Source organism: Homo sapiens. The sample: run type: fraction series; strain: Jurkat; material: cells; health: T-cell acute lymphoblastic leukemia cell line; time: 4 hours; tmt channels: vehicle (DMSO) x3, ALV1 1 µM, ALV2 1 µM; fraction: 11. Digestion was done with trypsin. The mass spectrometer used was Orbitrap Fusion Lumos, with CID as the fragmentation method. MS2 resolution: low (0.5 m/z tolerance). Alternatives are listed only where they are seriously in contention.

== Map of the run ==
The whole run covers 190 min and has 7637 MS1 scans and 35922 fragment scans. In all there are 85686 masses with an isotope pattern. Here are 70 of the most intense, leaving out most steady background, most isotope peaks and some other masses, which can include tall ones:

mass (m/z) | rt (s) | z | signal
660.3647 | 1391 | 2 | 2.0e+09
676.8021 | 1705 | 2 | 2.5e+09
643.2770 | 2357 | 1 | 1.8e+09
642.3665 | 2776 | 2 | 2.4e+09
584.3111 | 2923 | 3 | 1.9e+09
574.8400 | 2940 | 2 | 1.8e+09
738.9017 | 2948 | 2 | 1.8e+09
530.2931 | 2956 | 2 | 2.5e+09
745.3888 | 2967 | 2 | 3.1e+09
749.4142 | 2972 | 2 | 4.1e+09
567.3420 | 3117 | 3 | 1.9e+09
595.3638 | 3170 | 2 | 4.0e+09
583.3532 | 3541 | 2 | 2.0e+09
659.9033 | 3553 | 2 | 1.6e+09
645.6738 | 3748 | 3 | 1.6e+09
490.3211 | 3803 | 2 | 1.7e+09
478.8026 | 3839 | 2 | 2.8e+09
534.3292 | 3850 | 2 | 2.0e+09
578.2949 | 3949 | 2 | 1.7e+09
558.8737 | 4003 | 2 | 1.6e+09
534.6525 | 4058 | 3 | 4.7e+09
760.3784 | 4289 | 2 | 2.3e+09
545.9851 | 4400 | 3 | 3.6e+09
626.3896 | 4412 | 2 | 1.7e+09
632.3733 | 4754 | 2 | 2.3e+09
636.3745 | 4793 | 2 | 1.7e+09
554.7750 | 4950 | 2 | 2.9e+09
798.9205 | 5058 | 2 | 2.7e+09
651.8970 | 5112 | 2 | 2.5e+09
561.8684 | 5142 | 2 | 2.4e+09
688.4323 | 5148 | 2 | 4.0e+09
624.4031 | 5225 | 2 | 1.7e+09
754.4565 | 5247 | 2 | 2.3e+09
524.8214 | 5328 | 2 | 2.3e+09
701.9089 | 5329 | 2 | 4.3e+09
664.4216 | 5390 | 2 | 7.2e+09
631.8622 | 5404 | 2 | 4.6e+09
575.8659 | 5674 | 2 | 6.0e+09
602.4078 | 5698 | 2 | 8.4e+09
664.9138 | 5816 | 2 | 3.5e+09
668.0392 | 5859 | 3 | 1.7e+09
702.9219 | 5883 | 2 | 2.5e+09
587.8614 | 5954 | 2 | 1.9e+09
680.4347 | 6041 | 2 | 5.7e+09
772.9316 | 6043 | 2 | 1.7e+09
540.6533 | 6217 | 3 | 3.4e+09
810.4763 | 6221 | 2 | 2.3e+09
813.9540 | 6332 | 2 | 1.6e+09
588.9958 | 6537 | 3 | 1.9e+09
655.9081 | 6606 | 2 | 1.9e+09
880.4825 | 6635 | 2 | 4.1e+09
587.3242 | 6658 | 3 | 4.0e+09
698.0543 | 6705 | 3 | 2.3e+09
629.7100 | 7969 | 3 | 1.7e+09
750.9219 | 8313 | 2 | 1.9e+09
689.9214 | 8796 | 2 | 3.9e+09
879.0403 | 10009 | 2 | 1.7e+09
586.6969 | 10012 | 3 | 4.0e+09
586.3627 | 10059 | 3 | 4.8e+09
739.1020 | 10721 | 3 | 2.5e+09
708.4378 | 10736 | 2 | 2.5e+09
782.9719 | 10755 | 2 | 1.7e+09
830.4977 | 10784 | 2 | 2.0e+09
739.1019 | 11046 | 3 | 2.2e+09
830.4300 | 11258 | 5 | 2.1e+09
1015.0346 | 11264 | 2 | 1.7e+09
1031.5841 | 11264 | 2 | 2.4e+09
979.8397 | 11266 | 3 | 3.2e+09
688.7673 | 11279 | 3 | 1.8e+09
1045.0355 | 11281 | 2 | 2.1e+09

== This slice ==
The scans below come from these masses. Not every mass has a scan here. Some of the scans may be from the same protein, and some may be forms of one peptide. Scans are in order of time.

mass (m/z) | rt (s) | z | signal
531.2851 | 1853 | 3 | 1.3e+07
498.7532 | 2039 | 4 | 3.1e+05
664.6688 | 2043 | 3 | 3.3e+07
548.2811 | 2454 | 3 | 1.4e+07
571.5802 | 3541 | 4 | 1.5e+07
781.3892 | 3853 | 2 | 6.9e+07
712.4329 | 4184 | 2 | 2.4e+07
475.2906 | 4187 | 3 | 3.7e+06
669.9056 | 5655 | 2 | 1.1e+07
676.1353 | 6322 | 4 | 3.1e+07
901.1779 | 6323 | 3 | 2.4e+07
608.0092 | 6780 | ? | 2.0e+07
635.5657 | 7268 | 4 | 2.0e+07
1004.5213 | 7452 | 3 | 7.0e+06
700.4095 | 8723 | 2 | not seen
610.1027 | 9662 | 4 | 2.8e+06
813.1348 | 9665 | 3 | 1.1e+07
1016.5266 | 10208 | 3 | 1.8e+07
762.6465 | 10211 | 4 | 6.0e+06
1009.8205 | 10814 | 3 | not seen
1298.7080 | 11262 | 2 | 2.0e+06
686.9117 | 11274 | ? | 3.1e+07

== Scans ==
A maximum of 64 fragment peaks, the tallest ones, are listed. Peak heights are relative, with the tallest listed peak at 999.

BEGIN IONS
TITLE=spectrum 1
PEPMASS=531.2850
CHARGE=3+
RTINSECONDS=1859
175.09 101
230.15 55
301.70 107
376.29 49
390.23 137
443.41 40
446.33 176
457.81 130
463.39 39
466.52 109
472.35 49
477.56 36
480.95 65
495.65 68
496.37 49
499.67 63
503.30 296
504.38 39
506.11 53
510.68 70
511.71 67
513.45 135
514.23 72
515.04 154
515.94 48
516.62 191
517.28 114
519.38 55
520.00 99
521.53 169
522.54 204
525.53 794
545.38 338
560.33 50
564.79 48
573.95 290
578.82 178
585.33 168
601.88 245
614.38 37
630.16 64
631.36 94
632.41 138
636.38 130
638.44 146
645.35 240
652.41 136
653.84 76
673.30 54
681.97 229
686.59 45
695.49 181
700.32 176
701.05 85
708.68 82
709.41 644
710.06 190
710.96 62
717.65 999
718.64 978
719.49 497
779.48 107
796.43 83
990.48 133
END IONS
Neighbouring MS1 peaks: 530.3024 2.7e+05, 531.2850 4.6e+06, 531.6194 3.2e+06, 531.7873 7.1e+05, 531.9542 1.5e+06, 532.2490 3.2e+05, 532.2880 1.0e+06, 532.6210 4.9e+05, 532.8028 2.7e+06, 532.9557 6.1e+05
Best match: (+229.16)-TDRPNFELSQR
Estimated probability: 0.99
Fragment assignments:
175.09 y1
301.70 b3²⁺
390.23 y3 or y6²⁺
446.33 b2
480.95 b6²⁺
495.65 y8²⁺
503.30 y4
504.38 y4 M+1
525.53 prec-H2O³⁺
545.38 b7²⁺
573.95 y9²⁺
585.33 b3-NH3
601.88 b8²⁺
614.38 y5-H2O
631.36 y10²⁺
632.41 y5
636.38 b9-H2O²⁺
645.35 b9²⁺
709.41 b10²⁺
779.48 y6
990.48 y8

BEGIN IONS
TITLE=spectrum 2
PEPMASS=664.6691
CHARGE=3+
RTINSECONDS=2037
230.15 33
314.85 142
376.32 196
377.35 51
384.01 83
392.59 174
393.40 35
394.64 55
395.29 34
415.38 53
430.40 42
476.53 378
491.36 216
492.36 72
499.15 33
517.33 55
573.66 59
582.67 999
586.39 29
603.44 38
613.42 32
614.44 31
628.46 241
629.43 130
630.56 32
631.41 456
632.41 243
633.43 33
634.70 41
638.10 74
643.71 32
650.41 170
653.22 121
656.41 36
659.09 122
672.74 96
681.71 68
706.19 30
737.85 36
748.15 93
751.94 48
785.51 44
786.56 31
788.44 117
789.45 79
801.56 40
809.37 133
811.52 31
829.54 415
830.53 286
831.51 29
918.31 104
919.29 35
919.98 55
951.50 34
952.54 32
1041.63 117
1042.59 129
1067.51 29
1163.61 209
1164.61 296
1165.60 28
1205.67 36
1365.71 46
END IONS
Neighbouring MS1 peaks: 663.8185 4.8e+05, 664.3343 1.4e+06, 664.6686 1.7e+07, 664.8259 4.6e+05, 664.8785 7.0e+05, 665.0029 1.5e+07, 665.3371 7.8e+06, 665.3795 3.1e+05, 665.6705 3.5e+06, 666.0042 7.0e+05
Best match: (+229.16)-SLSNPTPDYC(+57.02)HDK(+229.16)
Estimated probability: 0.99
Fragment assignments:
314.85 y3²⁺
376.32 y1
377.35 y1 M+1
415.38 b6²⁺
430.40 b2
476.53 y5²⁺
491.36 y2
492.36 y2 M+1
517.33 b3
582.67 y7²⁺
613.42 b4-H2O
628.46 y3
629.43 y3 M+1
631.41 b4
632.41 b4 M+1
659.09 prec-H2O³⁺
788.44 y4
811.52 b6-H2O
829.54 b6
830.53 b6 M+1
951.50 y5
1041.63 b8
1163.61 y7

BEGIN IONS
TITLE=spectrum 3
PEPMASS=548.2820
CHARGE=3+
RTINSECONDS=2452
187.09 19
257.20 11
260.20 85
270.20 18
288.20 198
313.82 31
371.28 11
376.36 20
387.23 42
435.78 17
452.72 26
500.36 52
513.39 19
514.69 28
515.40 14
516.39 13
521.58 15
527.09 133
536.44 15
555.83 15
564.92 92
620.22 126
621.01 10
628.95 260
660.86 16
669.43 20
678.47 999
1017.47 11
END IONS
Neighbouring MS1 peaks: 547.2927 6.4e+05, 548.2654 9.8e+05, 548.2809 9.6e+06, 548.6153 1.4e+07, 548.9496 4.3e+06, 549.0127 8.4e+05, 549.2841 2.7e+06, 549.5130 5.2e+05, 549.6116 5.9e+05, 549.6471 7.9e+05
Best match: TWVQEEEDIHK(+229.16)
Estimated probability: 0.99
Fragment assignments:
260.20 a2
288.20 b2
376.36 y1
387.23 b3
452.72 y9³⁺
513.39 y2
514.69 y10³⁺
564.92 y7²⁺
620.22 y8-H2O²⁺ or y8-NH3²⁺
628.95 y8²⁺
669.43 y9-H2O²⁺
678.47 y9²⁺
1017.47 b8

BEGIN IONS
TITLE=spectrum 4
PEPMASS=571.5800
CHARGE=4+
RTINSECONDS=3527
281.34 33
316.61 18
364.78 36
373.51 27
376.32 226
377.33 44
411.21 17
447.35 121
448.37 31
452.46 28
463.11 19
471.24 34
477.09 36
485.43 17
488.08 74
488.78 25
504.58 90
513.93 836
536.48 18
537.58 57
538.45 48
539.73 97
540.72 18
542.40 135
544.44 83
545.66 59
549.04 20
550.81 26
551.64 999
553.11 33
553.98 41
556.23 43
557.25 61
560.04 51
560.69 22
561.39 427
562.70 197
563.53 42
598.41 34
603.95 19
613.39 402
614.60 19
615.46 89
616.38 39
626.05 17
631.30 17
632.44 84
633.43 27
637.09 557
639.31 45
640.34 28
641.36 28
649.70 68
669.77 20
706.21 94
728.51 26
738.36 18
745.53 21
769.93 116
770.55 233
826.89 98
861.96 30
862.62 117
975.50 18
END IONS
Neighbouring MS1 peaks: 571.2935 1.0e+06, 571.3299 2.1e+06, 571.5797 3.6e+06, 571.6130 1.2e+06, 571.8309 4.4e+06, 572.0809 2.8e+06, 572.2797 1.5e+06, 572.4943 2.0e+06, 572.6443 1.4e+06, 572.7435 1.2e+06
Best match: (+229.16)-APAEGPSHHLALQLANAK(+229.16)
Estimated probability: 0.99
Fragment assignments:
376.32 y1
377.33 y1 M+1
447.35 y2
448.37 y2 M+1
513.93 b13³⁺
544.44 y3-NH3
551.64 b14³⁺
561.39 y3
562.70 y14³⁺
598.41 b4
613.39 b16³⁺
615.46 y4-NH3
616.38 y4-NH3 M+1
632.44 y4
633.43 y4 M+1
637.09 b17³⁺
706.21 b12²⁺
728.51 y5-NH3
745.53 y5
769.93 b13²⁺
826.89 b14²⁺
861.96 b15²⁺

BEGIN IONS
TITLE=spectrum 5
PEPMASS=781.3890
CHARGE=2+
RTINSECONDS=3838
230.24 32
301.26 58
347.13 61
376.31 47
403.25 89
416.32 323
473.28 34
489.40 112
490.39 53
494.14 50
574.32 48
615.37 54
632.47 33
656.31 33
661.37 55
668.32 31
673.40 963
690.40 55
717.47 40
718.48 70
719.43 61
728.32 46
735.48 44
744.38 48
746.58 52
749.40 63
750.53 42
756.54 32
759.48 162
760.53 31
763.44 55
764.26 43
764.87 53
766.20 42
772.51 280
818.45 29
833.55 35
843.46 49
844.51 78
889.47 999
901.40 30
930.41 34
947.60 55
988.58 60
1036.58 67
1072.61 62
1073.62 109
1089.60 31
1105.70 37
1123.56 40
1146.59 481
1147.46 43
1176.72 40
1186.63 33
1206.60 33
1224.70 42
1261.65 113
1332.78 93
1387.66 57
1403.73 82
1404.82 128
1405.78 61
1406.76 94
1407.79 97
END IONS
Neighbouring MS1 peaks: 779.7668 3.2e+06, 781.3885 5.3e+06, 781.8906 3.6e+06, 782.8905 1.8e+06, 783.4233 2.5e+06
Best match: (+229.16)-ADGTSLDFSTYR
Estimated probability: 0.99
Fragment assignments:
301.26 b1
416.32 b2
473.28 b3
574.32 b4
656.31 y5-NH3
661.37 b5
673.40 y5
756.54 b6-H2O
772.51 prec-H2O²⁺
889.47 b7
988.58 y8
1036.58 b8
1072.61 y9-NH3
1089.60 y9
1105.70 b9-H2O
1123.56 b9
1146.59 y10
1147.46 y10 M+1
1206.60 b10-H2O
1224.70 b10
1261.65 y11
1387.66 b11

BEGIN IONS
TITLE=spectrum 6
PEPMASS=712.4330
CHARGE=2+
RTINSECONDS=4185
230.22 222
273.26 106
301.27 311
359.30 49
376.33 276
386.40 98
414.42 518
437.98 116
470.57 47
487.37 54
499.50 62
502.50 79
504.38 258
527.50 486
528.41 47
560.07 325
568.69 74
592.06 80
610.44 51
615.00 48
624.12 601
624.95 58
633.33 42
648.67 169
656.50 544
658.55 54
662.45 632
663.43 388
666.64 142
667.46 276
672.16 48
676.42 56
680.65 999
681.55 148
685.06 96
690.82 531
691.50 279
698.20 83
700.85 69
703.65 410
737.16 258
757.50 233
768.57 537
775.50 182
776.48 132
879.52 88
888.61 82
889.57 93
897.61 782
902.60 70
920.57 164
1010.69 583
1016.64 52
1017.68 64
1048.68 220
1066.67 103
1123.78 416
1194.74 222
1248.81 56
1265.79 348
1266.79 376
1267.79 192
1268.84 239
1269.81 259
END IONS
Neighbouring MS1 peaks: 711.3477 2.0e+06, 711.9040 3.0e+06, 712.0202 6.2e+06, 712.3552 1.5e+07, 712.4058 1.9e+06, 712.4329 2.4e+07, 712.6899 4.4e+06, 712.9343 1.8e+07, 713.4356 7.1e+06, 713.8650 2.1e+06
Best match: (+229.16)-ALIETYQK(+229.16)
Estimated probability: 0.99
Fragment assignments:
273.26 a1
301.27 b1
359.30 y1-NH3
376.33 y1
386.40 a2
414.42 b2
487.37 y2-NH3
499.50 a3
504.38 y2
527.50 b3
528.41 b3 M+1
656.50 b4
667.46 y3
703.65 prec-H2O²⁺
757.50 b5
768.57 y4
879.52 y5-H2O
897.61 y5
902.60 b6-H2O
920.57 b6
1010.69 y6
1048.68 b7
1123.78 y7

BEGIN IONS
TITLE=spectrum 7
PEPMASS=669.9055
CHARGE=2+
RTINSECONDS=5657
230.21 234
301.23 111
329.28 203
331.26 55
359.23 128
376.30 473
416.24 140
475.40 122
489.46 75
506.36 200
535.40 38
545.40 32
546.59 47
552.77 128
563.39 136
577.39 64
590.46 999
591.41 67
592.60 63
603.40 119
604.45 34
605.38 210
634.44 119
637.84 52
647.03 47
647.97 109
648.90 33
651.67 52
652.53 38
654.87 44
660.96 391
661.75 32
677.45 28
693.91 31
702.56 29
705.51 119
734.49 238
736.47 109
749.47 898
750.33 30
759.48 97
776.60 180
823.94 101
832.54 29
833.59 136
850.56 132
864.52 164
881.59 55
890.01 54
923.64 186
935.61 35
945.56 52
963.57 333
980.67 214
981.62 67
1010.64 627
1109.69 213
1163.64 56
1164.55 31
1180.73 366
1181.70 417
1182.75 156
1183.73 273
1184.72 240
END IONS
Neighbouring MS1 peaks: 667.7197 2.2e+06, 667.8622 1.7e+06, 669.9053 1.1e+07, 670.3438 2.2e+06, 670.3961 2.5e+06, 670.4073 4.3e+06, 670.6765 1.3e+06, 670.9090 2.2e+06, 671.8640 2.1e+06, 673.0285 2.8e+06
Best match: (+229.16)-VSFADTIK(+229.16)
Estimated probability: 0.99
Fragment assignments:
301.23 a1
329.28 b1
359.23 y1-NH3
376.30 y1
416.24 b2
489.46 y2
535.40 a3
545.40 b3-H2O
563.39 b3
590.46 y3
591.41 y3 M+1
634.44 b4
660.96 prec-H2O²⁺
705.51 y4
749.47 b5
750.33 b5 M+1
759.48 y5-NH3
776.60 y5
832.54 b6-H2O
850.56 b6
923.64 y6
935.61 a7
945.56 b7-H2O
963.57 b7
1010.64 y7

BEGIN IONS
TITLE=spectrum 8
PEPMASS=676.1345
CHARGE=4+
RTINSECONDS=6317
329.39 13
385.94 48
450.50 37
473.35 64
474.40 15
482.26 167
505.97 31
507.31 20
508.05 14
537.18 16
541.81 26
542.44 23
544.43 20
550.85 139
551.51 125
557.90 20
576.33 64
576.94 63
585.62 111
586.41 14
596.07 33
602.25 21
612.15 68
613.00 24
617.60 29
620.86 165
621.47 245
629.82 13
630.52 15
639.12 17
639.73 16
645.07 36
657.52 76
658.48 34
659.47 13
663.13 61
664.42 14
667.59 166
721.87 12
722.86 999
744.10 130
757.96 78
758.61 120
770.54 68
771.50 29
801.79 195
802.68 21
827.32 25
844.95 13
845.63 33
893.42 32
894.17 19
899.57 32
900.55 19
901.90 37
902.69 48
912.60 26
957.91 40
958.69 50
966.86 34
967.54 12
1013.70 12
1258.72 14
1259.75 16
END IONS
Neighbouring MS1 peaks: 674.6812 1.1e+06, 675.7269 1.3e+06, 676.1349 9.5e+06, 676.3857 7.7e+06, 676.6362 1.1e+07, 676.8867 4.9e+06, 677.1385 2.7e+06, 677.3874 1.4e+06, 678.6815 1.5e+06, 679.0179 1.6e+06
Best match: (+229.16)-SLNIIENSSAPIC(+57.02)ENK(+229.16)PK(+229.16)
Estimated probability: 0.99
Fragment assignments:
473.35 y2
474.40 y2 M+1
544.43 b3
550.85 b8²⁺
585.62 b9-H2O²⁺
617.60 y6²⁺
620.86 b10-H2O²⁺
657.52 b4
658.48 b4 M+1
722.86 y8²⁺
757.96 y9²⁺
770.54 b5
771.50 b5 M+1
801.79 y10²⁺
899.57 b6
900.55 b6 M+1
966.86 y13²⁺
1258.72 b10

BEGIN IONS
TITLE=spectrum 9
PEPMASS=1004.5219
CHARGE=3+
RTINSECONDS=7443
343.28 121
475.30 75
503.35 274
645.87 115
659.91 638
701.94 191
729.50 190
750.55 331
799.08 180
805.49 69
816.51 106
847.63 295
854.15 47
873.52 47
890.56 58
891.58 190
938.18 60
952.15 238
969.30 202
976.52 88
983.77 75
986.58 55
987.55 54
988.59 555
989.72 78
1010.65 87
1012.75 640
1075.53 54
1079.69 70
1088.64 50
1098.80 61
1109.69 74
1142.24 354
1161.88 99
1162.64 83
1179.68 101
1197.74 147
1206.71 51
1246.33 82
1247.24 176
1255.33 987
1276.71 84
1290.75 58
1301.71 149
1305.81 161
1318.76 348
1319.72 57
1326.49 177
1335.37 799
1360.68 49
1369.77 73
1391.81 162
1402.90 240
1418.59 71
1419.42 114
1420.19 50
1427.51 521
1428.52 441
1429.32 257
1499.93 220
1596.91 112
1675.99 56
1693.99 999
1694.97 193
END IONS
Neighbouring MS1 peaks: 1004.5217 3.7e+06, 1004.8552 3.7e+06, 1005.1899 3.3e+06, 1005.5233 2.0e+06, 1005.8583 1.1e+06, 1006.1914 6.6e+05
Best match: (+229.16)-LC(+57.02)PESGDSSRPPPPPVVSSFAVSGTVR
Estimated probability: 0.99
Fragment assignments:
343.28 b1
475.30 a2
503.35 b2
659.91 b10²⁺
701.94 y14²⁺
729.50 b4
750.55 y15²⁺
799.08 y16²⁺
805.49 b13²⁺
816.51 b5
847.63 y17²⁺
854.15 b14²⁺
873.52 b6
890.56 y26³⁺
952.15 b16²⁺
969.30 y19²⁺
988.59 b7
989.72 b7 M+1
1010.65 y10
1012.75 y20²⁺
1075.53 b8
1079.69 b19-H2O²⁺
1088.64 b19²⁺
1098.80 y22²⁺
1109.69 y11
1142.24 y23²⁺
1197.74 b21²⁺ or y24-H2O²⁺
1206.71 y24²⁺
1246.33 y25-H2O²⁺
1247.24 b22²⁺
1255.33 y25²⁺
1301.71 b10-NH3
1305.81 y13
1318.76 b10
1319.72 b10 M+1
1326.49 y26-H2O²⁺
1335.37 y26²⁺
1369.77 b25²⁺
1402.90 y14
1419.42 b26²⁺
1499.93 y15
1596.91 y16
1675.99 y17-H2O
1693.99 y17
1694.97 y17 M+1

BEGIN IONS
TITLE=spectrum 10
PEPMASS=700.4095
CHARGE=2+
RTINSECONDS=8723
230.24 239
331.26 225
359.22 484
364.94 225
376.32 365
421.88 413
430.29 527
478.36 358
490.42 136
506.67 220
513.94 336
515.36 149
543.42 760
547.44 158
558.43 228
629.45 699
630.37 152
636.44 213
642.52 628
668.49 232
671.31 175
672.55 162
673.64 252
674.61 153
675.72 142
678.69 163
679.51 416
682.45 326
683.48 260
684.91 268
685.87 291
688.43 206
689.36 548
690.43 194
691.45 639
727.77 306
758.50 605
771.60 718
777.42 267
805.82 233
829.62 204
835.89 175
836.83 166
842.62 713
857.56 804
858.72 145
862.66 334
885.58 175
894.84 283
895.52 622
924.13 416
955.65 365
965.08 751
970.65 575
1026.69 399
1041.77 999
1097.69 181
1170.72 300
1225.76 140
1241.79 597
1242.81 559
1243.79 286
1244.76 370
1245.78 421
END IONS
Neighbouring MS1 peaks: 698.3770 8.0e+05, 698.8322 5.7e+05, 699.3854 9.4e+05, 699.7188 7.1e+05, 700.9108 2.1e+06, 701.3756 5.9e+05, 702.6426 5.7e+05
Best match: (+229.16)-EALVEALAAAGR
Estimated probability: 0.99
Fragment assignments:
331.26 a1
359.22 b1
430.29 b2
515.36 a3
543.42 b3
558.43 y6
629.45 y7
630.37 y7 M+1
642.52 b4
691.45 prec-H2O²⁺
758.50 y8
771.60 b5
842.62 b6
857.56 y9
858.72 y9 M+1
955.65 b7
970.65 y10
1026.69 b8
1041.77 y11
1097.69 b9
1225.76 b11

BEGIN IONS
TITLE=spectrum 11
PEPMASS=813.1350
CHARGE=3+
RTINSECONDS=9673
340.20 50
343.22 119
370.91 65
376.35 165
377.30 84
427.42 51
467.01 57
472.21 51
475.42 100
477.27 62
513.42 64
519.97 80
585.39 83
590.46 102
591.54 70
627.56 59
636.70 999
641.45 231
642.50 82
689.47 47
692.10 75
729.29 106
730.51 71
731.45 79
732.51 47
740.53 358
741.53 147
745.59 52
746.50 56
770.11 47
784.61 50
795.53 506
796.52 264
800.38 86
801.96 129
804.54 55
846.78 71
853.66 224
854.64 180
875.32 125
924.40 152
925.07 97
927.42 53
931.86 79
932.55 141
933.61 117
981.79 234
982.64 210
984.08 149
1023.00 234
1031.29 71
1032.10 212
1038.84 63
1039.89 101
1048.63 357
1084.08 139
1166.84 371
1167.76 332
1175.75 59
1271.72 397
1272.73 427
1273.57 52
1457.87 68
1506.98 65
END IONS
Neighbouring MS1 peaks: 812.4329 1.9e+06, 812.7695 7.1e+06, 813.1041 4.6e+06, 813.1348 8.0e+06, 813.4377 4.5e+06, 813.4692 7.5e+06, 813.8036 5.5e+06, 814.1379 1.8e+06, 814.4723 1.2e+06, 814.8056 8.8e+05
Best match: (+229.16)-GLLQVLQGQPGGQHPLLEAPR
Estimated probability: 0.99
Fragment assignments:
343.22 y3
472.21 y4
513.42 b3
519.97 b8²⁺
585.39 y5
627.56 y12-H2O²⁺
636.70 y12²⁺
641.45 b4
642.50 b4 M+1
689.47 b12²⁺
729.29 y14²⁺
740.53 b5
741.53 b5 M+1
795.53 y7
796.52 y7 M+1
853.66 b6
932.55 y8
981.79 b7
1038.84 b8
1084.08 b19²⁺
1166.84 b9
1167.76 b9 M+1
1271.72 y12

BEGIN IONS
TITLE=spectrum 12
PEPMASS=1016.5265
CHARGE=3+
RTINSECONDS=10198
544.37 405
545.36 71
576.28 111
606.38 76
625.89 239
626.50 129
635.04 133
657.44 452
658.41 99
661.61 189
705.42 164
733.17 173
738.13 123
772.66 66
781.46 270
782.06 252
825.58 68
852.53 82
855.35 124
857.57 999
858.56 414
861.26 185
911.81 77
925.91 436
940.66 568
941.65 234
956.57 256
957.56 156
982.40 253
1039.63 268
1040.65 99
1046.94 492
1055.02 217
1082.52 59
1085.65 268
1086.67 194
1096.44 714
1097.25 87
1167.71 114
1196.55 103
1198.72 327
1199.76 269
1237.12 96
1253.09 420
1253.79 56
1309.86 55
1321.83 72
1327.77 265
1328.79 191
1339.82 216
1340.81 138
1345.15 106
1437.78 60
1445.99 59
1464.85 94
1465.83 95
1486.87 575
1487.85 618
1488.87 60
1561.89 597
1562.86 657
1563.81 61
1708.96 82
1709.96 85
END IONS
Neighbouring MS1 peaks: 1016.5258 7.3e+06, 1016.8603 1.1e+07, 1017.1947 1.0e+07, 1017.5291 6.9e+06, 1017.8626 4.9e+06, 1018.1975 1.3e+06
Best match: (+229.16)-AQDLPADVQTAFPHELEVPALSEGQR
Estimated probability: 0.99
Fragment assignments:
544.37 b3
545.36 b3 M+1
576.28 y5
635.04 b10²⁺
657.44 b4
658.41 b4 M+1
733.17 y13²⁺
772.66 y14-H2O²⁺
781.46 y14²⁺
825.58 b6
855.35 y15²⁺
857.57 y8
858.56 y8 M+1
861.26 b14²⁺
925.91 b15²⁺
940.66 b7
941.65 b7 M+1
956.57 y9
957.56 y9 M+1
982.40 b16²⁺
1039.63 b8
1040.65 b8 M+1
1046.94 b17²⁺
1055.02 y19²⁺
1085.65 y10
1086.67 y10 M+1
1096.44 b18²⁺
1167.71 b9
1196.55 y22²⁺
1198.72 y11
1199.76 y11 M+1
1237.12 b21²⁺
1253.09 y23²⁺
1309.86 y12-H2O
1321.83 b11-H2O
1327.77 y12
1328.79 y12 M+1
1339.82 b11
1340.81 b11 M+1
1345.15 b23²⁺
1464.85 y13
1465.83 y13 M+1
1486.87 b12
1487.85 b12 M+1
1561.89 y14
1562.86 y14 M+1
1708.96 y15
1709.96 y15 M+1

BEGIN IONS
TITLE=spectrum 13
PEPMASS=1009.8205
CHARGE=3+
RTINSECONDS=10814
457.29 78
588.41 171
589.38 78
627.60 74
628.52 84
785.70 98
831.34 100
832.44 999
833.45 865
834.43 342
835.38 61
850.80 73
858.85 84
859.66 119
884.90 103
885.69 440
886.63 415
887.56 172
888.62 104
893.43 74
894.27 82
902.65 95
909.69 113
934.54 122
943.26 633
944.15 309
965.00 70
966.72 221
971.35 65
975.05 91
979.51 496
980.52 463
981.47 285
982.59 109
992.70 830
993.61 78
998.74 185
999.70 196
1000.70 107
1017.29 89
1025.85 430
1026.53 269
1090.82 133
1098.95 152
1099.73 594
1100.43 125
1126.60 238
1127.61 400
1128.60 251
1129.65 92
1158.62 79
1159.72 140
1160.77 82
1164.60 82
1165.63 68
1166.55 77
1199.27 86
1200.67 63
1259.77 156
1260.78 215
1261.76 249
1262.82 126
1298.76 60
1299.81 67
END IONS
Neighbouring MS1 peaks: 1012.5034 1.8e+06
Best match: (+229.16)-SLGTPTVIC(+57.02)TPTEESVFFPGN(+0.98)GESDR
Estimated probability: 0.75
Fragment assignments:
588.41 b4
589.38 b4 M+1
832.44 y8
858.85 b14²⁺
884.90 y16²⁺
885.69 b7
979.51 y9
998.74 b8
1098.95 b18²⁺
1126.60 y10
1158.62 b9
1259.77 b10
1261.76 b22²⁺
1299.81 y24²⁺

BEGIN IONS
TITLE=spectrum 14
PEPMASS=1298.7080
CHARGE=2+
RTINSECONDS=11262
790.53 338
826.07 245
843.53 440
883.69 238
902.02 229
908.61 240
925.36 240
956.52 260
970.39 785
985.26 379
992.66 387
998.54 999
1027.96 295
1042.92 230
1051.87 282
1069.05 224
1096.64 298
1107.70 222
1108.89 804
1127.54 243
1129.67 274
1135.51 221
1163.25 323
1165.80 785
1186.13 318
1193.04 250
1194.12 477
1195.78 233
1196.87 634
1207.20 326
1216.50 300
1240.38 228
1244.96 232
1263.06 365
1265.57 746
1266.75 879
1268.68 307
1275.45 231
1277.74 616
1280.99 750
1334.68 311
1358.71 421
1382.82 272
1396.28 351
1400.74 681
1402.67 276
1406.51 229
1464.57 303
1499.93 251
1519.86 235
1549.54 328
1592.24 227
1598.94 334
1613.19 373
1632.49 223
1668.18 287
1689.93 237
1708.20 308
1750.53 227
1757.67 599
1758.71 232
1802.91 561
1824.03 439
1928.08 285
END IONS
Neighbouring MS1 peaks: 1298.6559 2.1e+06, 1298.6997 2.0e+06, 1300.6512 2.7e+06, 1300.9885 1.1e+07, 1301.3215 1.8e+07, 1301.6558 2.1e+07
Best match: (+229.16)-NLLANQTLVYSQDLGEMTK(+229.16)
Estimated probability: 0.90
Fragment assignments:
883.69 b6
956.52 a7
1127.54 y18²⁺
1196.87 b9
1382.82 y10-H2O
1400.74 y10
1499.93 y11
1613.19 y12
1689.93 b13
1802.91 b14

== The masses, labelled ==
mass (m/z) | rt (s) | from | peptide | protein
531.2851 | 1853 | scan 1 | (+229.16)-TDRPNFELSQR | KNL1
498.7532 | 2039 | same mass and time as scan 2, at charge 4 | (+229.16)-SLSNPTPDYC(+57.02)HDK(+229.16) | KNL1
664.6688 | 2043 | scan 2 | (+229.16)-SLSNPTPDYC(+57.02)HDK(+229.16) | KNL1
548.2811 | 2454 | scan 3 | TWVQEEEDIHK(+229.16) | KNL1
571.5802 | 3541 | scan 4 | (+229.16)-APAEGPSHHLALQLANAK(+229.16) | CCDC88B
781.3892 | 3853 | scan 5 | (+229.16)-ADGTSLDFSTYR | KNL1
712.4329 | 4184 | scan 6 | (+229.16)-ALIETYQK(+229.16) | KNL1
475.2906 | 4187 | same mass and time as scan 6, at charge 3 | (+229.16)-ALIETYQK(+229.16) | KNL1
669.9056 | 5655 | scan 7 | (+229.16)-VSFADTIK(+229.16) | KNL1
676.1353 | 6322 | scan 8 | (+229.16)-SLNIIENSSAPIC(+57.02)ENK(+229.16)PK(+229.16) | KNL1
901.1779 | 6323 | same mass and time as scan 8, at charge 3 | (+229.16)-SLNIIENSSAPIC(+57.02)ENK(+229.16)PK(+229.16) | KNL1
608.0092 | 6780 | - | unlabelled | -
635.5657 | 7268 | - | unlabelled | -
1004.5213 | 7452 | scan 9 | (+229.16)-LC(+57.02)PESGDSSRPPPPPVVSSFAVSGTVR | PEX6
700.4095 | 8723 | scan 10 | (+229.16)-EALVEALAAAGR | CCDC88B
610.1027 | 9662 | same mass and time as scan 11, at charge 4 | (+229.16)-GLLQVLQGQPGGQHPLLEAPR | CCDC88B
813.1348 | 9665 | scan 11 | (+229.16)-GLLQVLQGQPGGQHPLLEAPR | CCDC88B
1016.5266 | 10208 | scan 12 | (+229.16)-AQDLPADVQTAFPHELEVPALSEGQR | PEX6
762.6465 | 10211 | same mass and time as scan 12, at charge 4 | (+229.16)-AQDLPADVQTAFPHELEVPALSEGQR | PEX6
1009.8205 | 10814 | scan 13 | (+229.16)-SLGTPTVIC(+57.02)TPTEESVFFPGN(+0.98)GESDR (uncertain) | KNL1, if the peptide is right
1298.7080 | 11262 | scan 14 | (+229.16)-NLLANQTLVYSQDLGEMTK(+229.16) | KNL1
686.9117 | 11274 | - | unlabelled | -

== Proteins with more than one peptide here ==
- Scans 1, 2, 3, 5, 6, 7, 8 and 14: 8 peptides of Outer kinetochore KNL1 complex subunit KNL1 (KNL1, Q8NG31). These scans cover residues 59-66, 765-777, 996-1006, 1423-1441, 1500-1517, 1763-1770, 1789-1799 and 1856-1867 of its 2342 residues. Scan 13 may belong here too.
- Scans 4, 10 and 11: 3 peptides of Coiled-coil domain-containing protein 88B (CCDC88B, A6NC98). These scans cover residues 247-264, 473-493 and 812-823 of its 1476 residues.
- Scans 9 and 12: 2 peptides of Peroxisomal ATPase PEX6 (PEX6, Q13608). These scans cover residues 166-192 and 576-601 of its 980 residues.